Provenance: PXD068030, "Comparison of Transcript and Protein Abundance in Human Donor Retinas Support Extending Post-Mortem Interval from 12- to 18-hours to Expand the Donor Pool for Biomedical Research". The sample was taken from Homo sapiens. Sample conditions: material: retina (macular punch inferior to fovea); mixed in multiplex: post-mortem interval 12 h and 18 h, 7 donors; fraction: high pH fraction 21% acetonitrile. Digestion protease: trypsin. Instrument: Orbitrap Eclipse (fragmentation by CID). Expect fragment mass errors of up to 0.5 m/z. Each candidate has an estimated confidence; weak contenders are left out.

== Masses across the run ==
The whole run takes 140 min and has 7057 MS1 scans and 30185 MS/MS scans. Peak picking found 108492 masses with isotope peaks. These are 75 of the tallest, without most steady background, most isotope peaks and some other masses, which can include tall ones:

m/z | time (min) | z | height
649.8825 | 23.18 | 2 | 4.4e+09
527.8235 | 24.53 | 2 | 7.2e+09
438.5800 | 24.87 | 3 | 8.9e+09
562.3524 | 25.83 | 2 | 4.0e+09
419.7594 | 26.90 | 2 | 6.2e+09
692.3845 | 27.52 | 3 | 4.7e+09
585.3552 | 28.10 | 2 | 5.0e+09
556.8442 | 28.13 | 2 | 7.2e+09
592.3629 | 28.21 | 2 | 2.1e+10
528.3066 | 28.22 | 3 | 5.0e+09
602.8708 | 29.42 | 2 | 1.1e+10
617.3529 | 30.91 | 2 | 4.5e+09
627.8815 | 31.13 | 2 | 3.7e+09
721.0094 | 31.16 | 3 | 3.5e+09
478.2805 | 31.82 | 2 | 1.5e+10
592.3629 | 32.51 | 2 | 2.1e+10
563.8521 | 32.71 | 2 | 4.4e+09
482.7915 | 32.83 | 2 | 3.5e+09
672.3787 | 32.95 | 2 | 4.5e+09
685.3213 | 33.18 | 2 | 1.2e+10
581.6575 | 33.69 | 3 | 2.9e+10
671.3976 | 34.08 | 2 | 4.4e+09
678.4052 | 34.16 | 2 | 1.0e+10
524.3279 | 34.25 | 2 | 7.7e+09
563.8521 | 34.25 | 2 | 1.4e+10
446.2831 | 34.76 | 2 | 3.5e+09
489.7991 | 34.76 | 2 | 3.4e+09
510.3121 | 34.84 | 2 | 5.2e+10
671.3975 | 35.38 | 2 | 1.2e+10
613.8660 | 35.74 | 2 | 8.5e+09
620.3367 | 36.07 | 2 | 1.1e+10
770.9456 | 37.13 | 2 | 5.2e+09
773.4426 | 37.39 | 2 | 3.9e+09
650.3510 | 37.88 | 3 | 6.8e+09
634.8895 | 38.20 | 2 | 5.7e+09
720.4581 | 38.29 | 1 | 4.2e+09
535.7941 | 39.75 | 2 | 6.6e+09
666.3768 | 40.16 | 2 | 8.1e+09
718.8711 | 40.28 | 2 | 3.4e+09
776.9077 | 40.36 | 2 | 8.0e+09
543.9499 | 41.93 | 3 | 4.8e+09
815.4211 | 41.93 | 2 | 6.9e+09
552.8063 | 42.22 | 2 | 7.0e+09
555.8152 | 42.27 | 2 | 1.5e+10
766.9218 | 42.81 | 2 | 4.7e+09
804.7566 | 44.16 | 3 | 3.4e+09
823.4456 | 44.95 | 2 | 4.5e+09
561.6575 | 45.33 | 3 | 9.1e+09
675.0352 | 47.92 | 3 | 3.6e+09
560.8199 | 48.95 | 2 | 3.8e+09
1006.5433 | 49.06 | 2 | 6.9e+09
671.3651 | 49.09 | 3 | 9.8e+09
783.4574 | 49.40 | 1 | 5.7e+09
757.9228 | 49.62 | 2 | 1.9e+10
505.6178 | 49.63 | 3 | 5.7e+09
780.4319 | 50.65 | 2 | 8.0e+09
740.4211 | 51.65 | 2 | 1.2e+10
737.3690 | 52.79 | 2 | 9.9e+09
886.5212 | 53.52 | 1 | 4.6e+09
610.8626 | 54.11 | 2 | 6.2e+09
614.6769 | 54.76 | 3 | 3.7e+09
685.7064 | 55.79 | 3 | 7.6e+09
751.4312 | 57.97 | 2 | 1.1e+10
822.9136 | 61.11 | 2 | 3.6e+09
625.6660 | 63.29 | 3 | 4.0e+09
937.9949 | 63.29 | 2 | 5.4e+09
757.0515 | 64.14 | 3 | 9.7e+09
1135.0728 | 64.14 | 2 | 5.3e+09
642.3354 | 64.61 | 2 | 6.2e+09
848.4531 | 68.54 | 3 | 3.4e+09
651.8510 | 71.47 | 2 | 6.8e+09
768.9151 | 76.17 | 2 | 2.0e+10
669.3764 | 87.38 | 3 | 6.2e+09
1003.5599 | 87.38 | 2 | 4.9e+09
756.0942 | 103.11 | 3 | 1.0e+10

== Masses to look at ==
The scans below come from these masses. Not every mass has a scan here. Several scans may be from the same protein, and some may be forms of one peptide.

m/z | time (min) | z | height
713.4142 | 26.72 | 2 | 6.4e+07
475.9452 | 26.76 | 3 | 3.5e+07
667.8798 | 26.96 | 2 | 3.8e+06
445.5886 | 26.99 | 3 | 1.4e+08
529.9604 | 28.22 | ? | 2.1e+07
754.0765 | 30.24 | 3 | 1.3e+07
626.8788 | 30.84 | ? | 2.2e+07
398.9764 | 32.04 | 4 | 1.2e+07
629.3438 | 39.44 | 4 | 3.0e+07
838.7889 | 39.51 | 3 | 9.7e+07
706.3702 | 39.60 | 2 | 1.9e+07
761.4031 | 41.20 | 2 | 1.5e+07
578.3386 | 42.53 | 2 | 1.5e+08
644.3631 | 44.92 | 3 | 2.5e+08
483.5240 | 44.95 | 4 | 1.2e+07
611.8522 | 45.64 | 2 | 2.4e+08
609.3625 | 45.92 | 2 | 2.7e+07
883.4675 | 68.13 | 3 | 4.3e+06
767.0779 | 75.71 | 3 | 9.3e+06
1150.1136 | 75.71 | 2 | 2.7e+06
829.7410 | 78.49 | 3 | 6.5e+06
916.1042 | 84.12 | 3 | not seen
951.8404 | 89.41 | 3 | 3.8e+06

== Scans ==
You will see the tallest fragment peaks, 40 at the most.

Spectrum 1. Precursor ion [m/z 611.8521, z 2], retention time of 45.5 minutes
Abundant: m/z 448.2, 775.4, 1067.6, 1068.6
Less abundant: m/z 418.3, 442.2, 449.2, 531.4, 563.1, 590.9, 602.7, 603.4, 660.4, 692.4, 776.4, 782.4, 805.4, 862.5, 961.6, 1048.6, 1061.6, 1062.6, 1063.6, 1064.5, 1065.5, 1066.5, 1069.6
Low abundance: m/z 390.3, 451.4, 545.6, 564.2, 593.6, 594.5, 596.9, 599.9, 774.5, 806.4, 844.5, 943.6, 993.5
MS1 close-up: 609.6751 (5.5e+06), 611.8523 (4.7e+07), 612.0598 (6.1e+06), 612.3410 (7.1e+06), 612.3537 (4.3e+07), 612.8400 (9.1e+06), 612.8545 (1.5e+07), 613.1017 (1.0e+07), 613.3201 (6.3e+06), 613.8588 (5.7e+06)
Explained peaks: y(4) (448.2), y(5) +D (563.1), y(6) +E (692.4), y(7) +L (805.4), b(1) +[TMTpro]-L (418.3), b(2) +L (531.4), b(3) +E (660.4), b(4) +D (775.4), b(5) +S (862.5), b(6) +V (961.6), b(7) +S (1048.6), b(5)-H2O (844.5), b(6)-H2O (943.6), a(1) (390.3), parent-H2O 2+ (602.7), y(4) isotope (449.2), y(5) isotope (564.2), b(4) isotope (776.4), y(7) isotope (806.4)
Top candidate: [TMTpro]-LLEDSVSR 0.99
From: Paralemmin-1 (PALM, O75781)

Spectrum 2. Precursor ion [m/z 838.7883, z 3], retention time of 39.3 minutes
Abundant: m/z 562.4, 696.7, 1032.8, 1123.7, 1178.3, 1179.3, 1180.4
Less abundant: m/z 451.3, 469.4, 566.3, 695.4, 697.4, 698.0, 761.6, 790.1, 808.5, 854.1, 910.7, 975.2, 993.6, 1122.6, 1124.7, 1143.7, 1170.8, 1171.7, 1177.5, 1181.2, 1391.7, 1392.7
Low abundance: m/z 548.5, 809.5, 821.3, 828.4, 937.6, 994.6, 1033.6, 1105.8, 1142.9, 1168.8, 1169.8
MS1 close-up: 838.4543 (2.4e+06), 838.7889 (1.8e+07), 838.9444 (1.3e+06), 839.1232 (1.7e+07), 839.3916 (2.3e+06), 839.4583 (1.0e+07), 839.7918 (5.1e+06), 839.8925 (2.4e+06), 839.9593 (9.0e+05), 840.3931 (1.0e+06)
Explained peaks: y(1) +K[TMTpro] (451.3), y(2) +D (566.3), y(3) +E (695.4), y(4) +L (808.5), y(6) +GQ (993.6), y(7) +E (1122.6), y(10) +PGD (1391.7), b(3) +[TMTpro]-K[TMTpro]AE (937.6), b(3) 2+ (469.4), b(5) +GE (1123.7), b(9) 2+ (761.6), b(10) 2+ +G (790.1), b(12) 2+ +QL (910.7), b(13) 2+ +E (975.2), b(14) 2+ +D (1032.8), y(2)-H2O (548.5), b(5)-H2O (1105.8), y(10) 2+ or b(8) 2+ (696.7), b(11) 2+ or y(13) 2+ (854.1), y(4) isotope (809.5), b(5) isotope (1124.7)
Top candidate: [TMTpro]-K[TMTpro]AEGEPGDEGQLEDK[TMTpro] 0.99
From: Transcription elongation factor A protein-like 6 (TCEAL6, Q6IPX3)

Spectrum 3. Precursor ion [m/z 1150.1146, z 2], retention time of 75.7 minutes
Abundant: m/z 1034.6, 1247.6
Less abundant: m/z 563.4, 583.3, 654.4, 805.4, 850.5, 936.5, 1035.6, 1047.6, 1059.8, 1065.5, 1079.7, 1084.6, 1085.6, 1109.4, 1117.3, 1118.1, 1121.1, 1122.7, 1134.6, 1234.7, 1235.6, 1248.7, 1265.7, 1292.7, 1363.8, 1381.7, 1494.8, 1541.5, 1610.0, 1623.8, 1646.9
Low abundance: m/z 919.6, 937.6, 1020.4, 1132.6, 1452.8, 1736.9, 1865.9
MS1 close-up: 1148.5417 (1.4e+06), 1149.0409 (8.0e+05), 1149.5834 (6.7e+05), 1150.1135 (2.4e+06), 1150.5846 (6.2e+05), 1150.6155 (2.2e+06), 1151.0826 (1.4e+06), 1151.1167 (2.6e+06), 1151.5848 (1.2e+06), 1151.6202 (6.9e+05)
Explained peaks: y(5) (583.3), y(6) +A (654.4), y(8) +PV (850.5), y(10) +PS (1034.6), y(12) +SI (1234.7), y(13) +E (1363.8), y(14) +M (1494.8), y(15) +E (1623.8), y(16) +L (1736.9), y(17) +E (1865.9), b(2) +[TMTpro]-EE (563.4), b(4) +LE (805.4), b(5) +M (936.5), b(6) +E (1065.5), b(8) +SI (1265.7), y(9)-H2O (919.6), b(6)-H2O (1047.6), b(7)-H2O (1134.6), b(8)-H2O (1247.6), y(10) isotope (1035.6), y(12) isotope (1235.6), b(8)-H2O isotope (1248.7)
Top candidate: [TMTpro]-EELEMESIPSPVAPLPTR 0.99
From: Potassium voltage-gated channel subfamily B member 1 (KCNB1, Q14721)

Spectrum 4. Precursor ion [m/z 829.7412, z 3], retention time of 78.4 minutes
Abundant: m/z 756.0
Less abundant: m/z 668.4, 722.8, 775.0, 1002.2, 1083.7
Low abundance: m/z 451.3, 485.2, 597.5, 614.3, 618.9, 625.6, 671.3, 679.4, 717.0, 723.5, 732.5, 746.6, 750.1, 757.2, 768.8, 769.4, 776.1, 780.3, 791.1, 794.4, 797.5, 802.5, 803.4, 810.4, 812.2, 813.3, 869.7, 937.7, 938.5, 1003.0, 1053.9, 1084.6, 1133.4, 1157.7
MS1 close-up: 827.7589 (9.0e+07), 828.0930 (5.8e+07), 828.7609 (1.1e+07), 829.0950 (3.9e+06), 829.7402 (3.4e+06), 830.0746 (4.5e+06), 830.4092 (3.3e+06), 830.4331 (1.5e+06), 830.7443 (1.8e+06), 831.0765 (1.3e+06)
Explained peaks: y(5) (614.3), b(11) 2+ (937.7), b(12) 2+ +E (1002.2), b(13) 2+ +Y (1083.7), b(14) 2+ +V (1133.4)
Top candidate: [TMTpro]-LDPYDSSEDDK[TMTpro]EYVGF 0.60
From: Septin-4 (SEPTIN4, O43236), if the peptide is right

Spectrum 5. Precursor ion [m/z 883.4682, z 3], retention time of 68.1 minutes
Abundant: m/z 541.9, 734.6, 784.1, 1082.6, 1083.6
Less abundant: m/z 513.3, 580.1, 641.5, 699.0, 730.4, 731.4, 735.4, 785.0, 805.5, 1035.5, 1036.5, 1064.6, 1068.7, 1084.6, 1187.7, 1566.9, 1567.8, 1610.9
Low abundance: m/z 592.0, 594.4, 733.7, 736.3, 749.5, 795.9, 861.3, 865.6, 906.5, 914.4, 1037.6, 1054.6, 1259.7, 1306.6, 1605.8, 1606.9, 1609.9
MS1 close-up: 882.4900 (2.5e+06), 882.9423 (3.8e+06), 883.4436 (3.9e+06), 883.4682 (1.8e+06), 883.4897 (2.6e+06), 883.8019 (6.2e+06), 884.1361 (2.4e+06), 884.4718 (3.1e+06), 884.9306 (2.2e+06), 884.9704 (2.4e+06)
Explained peaks: y(4) (513.3), y(8) (914.4), y(10) +PA (1082.6), y(10) 2+ (541.9), b(4) (749.5), b(7) +TGF (1054.6), b(9) 2+ +QV (641.5), b(10) 2+ +D (699.0), b(11) 2+ +A (734.6), b(12) +V (1566.9), b(12) 2+ (784.1), b(18) 2+ (1068.7), y(10)-H2O (1064.6), b(7)-H2O (1036.5), b(7)-H2O isotope (1037.6), y(10) isotope (1083.6), b(12) isotope (1567.8)
Top candidate: [TMTpro]-TETITGFQVDAVPAN[Deamidated]GQTPIQR 0.75 / [TMTpro]-TETITGFQVDAVPANGQ[Deamidated]TPIQR 0.05
From: Fibronectin (FN1, P02751), if the peptide is right

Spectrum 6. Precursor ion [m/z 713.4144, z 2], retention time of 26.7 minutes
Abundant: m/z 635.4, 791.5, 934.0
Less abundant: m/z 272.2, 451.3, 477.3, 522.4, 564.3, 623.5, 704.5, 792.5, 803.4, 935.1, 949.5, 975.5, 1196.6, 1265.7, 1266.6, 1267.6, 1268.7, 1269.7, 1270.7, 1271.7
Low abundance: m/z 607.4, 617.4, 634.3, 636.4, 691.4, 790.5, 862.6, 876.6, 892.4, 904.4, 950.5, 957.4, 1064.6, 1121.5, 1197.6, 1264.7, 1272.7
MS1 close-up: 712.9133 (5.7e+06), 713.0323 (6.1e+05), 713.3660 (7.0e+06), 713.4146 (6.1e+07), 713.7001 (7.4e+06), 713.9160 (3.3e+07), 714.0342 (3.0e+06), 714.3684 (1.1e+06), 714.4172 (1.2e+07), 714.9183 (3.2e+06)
Explained peaks: y(1) +K[TMTpro] (451.3), y(2) +A (522.4), y(3) +T (623.5), y(5) +PA (791.5), y(6) +A (862.6), y(7) +S (949.5), y(8) +D (1064.6), b(2) +[TMTpro]-GD (477.3), b(3) +S (564.3), b(4) +A (635.4), b(6) +PA (803.4), b(7) +T (904.4), b(8) +A (975.5), b(4)-H2O (617.4), b(8)-H2O (957.4), a(4) (607.4), parent-H2O 2+ (704.5), b(4) isotope (636.4), y(5) isotope (792.5), y(7) isotope (950.5)
Top candidate: [TMTpro]-GDSAPATAK[TMTpro] 0.99
From: Paralemmin-1 (PALM, O75781)

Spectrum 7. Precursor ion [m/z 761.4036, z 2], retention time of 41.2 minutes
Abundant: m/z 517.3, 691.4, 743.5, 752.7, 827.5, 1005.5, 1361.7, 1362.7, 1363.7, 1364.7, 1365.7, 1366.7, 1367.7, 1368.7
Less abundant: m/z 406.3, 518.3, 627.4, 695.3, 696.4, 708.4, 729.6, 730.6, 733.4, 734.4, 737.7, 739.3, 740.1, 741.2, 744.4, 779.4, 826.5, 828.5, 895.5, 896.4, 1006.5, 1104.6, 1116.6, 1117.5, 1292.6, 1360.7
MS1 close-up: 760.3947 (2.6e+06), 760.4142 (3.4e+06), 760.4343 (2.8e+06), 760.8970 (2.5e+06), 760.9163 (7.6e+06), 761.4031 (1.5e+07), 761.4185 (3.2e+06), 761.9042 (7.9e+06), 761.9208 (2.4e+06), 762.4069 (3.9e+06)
Explained peaks: y(4) (517.3), y(6) +PE (743.5), y(11) (1116.6), b(1) +[TMTpro]-T (406.3), b(5) (708.4), b(6) +A (779.4), b(8) +PE (1005.5), b(9) +V (1104.6), parent-H2O 2+ (752.7), y(4) isotope (518.3), y(6) isotope (744.4), b(8) isotope (1006.5), y(11) isotope (1117.5)
Top candidate: [TMTpro]-TGGSTAPEVGWR 0.90
From: Potassium voltage-gated channel subfamily B member 1 (KCNB1, Q14721)

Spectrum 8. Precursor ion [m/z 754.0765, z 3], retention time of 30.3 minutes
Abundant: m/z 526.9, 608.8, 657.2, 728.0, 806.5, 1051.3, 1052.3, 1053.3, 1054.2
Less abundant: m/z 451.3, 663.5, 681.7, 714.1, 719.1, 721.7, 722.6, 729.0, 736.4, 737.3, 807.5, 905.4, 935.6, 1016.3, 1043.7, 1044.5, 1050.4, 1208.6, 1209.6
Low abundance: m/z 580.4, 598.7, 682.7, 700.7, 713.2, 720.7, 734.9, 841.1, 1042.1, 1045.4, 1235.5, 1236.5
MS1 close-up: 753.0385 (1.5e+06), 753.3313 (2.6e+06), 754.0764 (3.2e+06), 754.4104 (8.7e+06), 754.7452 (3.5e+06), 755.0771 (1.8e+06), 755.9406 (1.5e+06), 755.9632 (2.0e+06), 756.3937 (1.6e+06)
Explained peaks: y(1) +K[TMTpro] (451.3), y(2) +E (580.4), y(4) +PE (806.5), y(5) +E (935.6), y(8) +GSE (1208.6), b(4) 2+ (526.9), b(6) 2+ +GS (598.7), b(7) 2+ +E (663.5), b(8) 2+ +E (728.0), b(10) 2+ +PE (841.1), b(11) 2+ +E (905.4), b(8)-H2O 2+ (719.1), y(4) isotope (807.5), y(8) isotope (1209.6)
Top candidate: [TMTpro]-K[TMTpro]AEN[Deamidated]GSEEPEEK[TMTpro] 0.95
From: Pre-mRNA-processing factor 39 (PRPF39, Q86UA1)

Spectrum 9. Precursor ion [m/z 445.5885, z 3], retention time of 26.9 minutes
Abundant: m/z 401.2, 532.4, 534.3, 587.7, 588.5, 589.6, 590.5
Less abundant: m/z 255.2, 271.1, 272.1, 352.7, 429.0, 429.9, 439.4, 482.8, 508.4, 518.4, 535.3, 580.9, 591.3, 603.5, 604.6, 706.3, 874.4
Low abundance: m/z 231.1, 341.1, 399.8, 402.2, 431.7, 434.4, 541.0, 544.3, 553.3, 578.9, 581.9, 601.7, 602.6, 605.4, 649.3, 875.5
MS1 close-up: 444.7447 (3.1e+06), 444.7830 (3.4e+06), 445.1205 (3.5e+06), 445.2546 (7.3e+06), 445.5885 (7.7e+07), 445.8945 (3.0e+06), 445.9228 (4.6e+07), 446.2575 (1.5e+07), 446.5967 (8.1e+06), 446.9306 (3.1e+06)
Explained peaks: y(4) (534.3), y(5) +D (649.3), y(6) +G (706.3), y(8) +PA (874.4), b(1) 2+ +[TMTpro]-R (231.1), b(5) 2+ (401.2), b(6) 2+ +Y (482.8), b(7) 2+ +V (532.4), b(8) 2+ +P (580.9), y(2)-NH3 (255.2), y(4) isotope (535.3), y(8) isotope (875.5)
Top candidate: [TMTpro]-RPAGDYVPR 0.99
From: Transcription elongation factor A protein-like 6 (TCEAL6, Q6IPX3)

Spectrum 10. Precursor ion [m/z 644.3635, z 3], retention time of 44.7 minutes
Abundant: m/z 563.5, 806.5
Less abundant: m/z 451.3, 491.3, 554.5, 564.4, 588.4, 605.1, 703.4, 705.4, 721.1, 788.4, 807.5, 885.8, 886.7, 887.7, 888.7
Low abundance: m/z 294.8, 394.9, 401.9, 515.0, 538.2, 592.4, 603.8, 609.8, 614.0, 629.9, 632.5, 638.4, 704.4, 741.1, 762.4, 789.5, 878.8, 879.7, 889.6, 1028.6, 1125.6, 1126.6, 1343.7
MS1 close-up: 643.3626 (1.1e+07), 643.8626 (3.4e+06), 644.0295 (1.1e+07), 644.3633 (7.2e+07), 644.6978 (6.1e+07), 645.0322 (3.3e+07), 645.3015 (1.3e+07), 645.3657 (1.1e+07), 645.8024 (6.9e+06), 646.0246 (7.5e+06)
Explained peaks: y(1) +K[TMTpro] (451.3), y(2) +H (588.4), y(2) 2+ (294.8), y(3) +D (703.4), y(4) 2+ +V (401.9), y(6) +PE (1028.6), y(6) 2+ (515.0), y(7) +P (1125.6), y(7) 2+ (563.5), y(8) 2+ +T (614.0), y(10) 2+ +TL (721.1), b(2) +[TMTpro]-AD (491.3), b(3) +T (592.4), b(4) +L (705.4), b(5) +T (806.5), b(10) (1343.7), b(11) 2+ +H (741.1), y(7)-H2O 2+ (554.5), b(5)-H2O (788.4), parent-H2O 3+ (638.4), y(3) isotope (704.4), b(5)-H2O isotope (789.5), b(5) isotope (807.5), y(7) isotope (1126.6)
Top candidate: [TMTpro]-ADTLTPPEVDHK[TMTpro] 0.99
From: Septin-4 (SEPTIN4, O43236)

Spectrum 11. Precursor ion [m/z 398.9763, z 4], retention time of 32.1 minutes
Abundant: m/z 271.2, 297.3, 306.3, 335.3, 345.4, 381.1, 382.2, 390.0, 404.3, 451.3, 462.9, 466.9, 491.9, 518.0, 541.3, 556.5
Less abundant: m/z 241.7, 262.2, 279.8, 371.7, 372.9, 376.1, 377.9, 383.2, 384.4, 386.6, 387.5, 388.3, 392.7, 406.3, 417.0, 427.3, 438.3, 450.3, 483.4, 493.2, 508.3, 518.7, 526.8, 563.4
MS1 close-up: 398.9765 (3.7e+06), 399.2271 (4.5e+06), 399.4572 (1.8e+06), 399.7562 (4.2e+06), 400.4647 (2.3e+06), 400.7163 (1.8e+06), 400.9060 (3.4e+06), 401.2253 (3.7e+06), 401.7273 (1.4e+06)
Explained peaks: y(3) +GLR (345.4), y(5) 2+ +EH (306.3), y(7) 2+ +AE (406.3), y(8) 2+ +I (462.9), y(9) 2+ +Q (526.8), b(1) +[TMTpro]-V (404.3), b(2) +H (541.3), b(3) 2+ +Q (335.3), b(5) 2+ +IA (427.3), b(6) 2+ +E (491.9), b(7) 2+ +E (556.5)
Top candidate: [TMTpro]-VHQIAEEHGLR 0.99
From: DNA-binding protein SMUBP-2 (IGHMBP2, P38935)

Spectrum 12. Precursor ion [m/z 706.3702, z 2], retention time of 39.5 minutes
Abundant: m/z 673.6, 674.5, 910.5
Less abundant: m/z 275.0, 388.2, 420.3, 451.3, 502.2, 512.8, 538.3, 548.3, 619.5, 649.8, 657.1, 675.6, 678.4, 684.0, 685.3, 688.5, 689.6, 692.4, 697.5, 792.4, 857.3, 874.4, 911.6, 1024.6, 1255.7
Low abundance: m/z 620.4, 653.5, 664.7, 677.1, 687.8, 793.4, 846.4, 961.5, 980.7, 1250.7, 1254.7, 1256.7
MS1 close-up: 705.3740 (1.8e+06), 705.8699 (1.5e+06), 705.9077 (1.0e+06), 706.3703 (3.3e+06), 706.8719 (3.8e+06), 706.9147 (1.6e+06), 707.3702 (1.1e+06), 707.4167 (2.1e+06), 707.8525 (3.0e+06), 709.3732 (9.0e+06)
Explained peaks: y(1) +K[TMTpro] (451.3), y(2) +S (538.3), y(3) +F (685.3), y(5) +PQ (910.5), y(6) +N (1024.6), y(6) 2+ (512.8), b(2) +NC[Carbamidomethyl] (275.0), b(3) +L (388.2), b(4) +N (502.2), b(7) +PQF (874.4), b(8) +S (961.5), b(7)-NH3 (857.3), a(7) (846.4), parent-H2O 2+ (697.5), y(5) isotope (911.6)
Top candidate: NC[Carbamidomethyl]LNPQFSK[TMTpro] 0.99
From: Copine-3 (CPNE3, O75131)

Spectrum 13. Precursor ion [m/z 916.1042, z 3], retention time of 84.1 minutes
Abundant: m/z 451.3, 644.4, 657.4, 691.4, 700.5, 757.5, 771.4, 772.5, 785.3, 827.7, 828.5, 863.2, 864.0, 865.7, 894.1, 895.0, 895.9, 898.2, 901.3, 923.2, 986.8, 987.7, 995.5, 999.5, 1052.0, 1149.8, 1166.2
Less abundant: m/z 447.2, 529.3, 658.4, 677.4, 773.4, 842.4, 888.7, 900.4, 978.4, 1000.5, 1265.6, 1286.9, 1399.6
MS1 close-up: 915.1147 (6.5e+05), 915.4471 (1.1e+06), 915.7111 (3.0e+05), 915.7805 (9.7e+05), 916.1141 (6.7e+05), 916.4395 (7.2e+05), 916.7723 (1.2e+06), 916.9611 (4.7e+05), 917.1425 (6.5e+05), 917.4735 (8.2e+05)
Explained peaks: y(4) (529.3), y(5) +D (644.4), y(6) +I (757.5), b(3) +[TMTpro]-SLW (691.4), b(6) +N[Deamidated]GD (978.4), b(9) +TGE (1265.6), b(15) 2+ (995.5), b(16) 2+ +I (1052.0), b(18) 2+ +DI (1166.2), b(20) 2+ +QL (1286.9)
Top candidate: [TMTpro]-SLWN[Deamidated]GDTGEC[Carbamidomethyl]TDNAYIDIQLR 0.80
From: Kininogen-1 (KNG1, P01042), if the peptide is right

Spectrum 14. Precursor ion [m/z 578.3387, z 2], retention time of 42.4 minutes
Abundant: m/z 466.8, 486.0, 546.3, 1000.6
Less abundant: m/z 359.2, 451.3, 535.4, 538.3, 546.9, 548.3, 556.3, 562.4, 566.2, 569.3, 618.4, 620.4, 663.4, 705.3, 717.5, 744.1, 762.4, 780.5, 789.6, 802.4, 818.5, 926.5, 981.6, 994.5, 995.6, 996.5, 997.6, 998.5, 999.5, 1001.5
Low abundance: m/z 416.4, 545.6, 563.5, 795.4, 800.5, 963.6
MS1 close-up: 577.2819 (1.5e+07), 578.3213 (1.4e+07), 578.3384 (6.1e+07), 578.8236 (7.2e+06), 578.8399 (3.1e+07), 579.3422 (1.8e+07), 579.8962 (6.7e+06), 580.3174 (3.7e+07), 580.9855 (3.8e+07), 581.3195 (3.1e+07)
Explained peaks: y(3) +LYR (451.3), y(4) +S (538.3), y(6) +LE (780.5), b(3) +[TMTpro]-ALE (618.4), b(4) +S (705.3), b(5) +L (818.5), b(6) +Y (981.6), y(6)-H2O (762.4), b(5)-H2O (800.5), b(6)-H2O (963.6), parent-H2O 2+ (569.3)
Top candidate: [TMTpro]-ALESLYR 0.90 / [TMTpro]-AIESLYR 0.05
From: Protein furry homolog-like (FRYL, O94915) (or a close relative)

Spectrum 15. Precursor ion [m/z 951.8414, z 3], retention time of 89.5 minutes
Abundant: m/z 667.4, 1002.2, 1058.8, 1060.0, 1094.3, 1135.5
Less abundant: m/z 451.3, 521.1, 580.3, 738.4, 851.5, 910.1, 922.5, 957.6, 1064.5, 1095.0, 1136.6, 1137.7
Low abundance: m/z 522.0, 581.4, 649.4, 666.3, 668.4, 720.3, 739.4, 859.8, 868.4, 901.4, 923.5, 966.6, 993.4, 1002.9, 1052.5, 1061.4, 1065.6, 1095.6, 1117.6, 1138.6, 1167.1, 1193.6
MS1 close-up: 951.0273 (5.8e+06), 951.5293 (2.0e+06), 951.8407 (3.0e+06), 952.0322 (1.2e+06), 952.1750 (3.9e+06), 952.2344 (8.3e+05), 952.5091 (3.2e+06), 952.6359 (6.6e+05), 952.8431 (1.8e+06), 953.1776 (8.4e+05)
Explained peaks: y(1) +K[TMTpro] (451.3), y(2) +E (580.3), y(3) +S (667.4), y(4) +A (738.4), y(5) +L (851.5), y(6) +A (922.5), b(7) (1064.5), b(8) +A (1135.5), b(14) 2+ (910.1), b(15) 2+ +I (966.6), b(16) 2+ +A (1002.2), b(17) 2+ +L (1058.8), b(18) 2+ +A (1094.3), y(3)-H2O (649.4), y(4)-H2O (720.3), b(8)-H2O (1117.6), b(15)-H2O 2+ (957.6), a(3) (666.3), y(2) isotope (581.4), y(3) isotope (668.4), y(4) isotope (739.4), y(6) isotope (923.5), b(7) isotope (1065.6)
Top candidate: [TMTpro]-MEEVAEAAPQELDTIALASEK[TMTpro] 0.99
From: Pseudouridylate synthase RPUSD2 (RPUSD2, Q8IZ73)

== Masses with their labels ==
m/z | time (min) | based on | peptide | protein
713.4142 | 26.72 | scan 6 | [TMTpro]-GDSAPATAK[TMTpro] | PALM
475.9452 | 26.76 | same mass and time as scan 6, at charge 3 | [TMTpro]-GDSAPATAK[TMTpro] | PALM
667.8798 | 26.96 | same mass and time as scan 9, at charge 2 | [TMTpro]-RPAGDYVPR | TCEAL6
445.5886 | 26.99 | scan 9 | [TMTpro]-RPAGDYVPR | TCEAL6
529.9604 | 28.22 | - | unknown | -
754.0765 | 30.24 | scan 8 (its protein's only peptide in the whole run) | [TMTpro]-K[TMTpro]AEN[Deamidated]GSEEPEEK[TMTpro] | PRPF39 (rests on one peptide)
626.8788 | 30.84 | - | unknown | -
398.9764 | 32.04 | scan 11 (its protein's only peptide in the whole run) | [TMTpro]-VHQIAEEHGLR | IGHMBP2 (rests on one peptide)
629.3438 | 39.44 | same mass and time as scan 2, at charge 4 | [TMTpro]-K[TMTpro]AEGEPGDEGQLEDK[TMTpro] | TCEAL6
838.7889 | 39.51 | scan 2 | [TMTpro]-K[TMTpro]AEGEPGDEGQLEDK[TMTpro] | TCEAL6
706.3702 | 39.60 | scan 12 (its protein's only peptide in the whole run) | NC[Carbamidomethyl]LNPQFSK[TMTpro] | CPNE3 (rests on one peptide)
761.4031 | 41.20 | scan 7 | [TMTpro]-TGGSTAPEVGWR | KCNB1
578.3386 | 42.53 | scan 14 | [TMTpro]-ALESLYR | FRYL (or a close relative)
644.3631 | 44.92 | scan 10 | [TMTpro]-ADTLTPPEVDHK[TMTpro] | SEPTIN4
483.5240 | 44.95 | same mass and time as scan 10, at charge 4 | [TMTpro]-ADTLTPPEVDHK[TMTpro] | SEPTIN4
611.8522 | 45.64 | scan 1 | [TMTpro]-LLEDSVSR | PALM
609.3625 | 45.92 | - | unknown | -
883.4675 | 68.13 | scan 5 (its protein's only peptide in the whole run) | [TMTpro]-TETITGFQVDAVPAN[Deamidated]GQTPIQR (uncertain) | FN1, if the peptide is right (rests on one peptide)
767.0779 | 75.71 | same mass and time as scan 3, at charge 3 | [TMTpro]-EELEMESIPSPVAPLPTR | KCNB1
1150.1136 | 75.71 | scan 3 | [TMTpro]-EELEMESIPSPVAPLPTR | KCNB1
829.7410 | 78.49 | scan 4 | [TMTpro]-LDPYDSSEDDK[TMTpro]EYVGF (uncertain) | SEPTIN4, if the peptide is right
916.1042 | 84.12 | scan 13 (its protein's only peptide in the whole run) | [TMTpro]-SLWN[Deamidated]GDTGEC[Carbamidomethyl]TDNAYIDIQLR (uncertain) | KNG1, if the peptide is right (rests on one peptide)
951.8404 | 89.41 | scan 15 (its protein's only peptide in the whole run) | [TMTpro]-MEEVAEAAPQELDTIALASEK[TMTpro] | RPUSD2 (rests on one peptide)

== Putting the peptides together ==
- Scans 1 and 6: 2 peptides of Paralemmin-1 (PALM, O75781). These scans cover residues 83-90 and 101-109 of its 387 residues.
- Scans 2 and 9: 2 peptides of Transcription elongation factor A protein-like 6 (TCEAL6, Q6IPX3). These scans cover residues 49-63 and 100-108 of its 200 residues.
- Scans 3 and 7: 2 peptides of Potassium voltage-gated channel subfamily B member 1 (KCNB1, Q14721). These scans cover residues 558-575 and 616-627 of its 858 residues.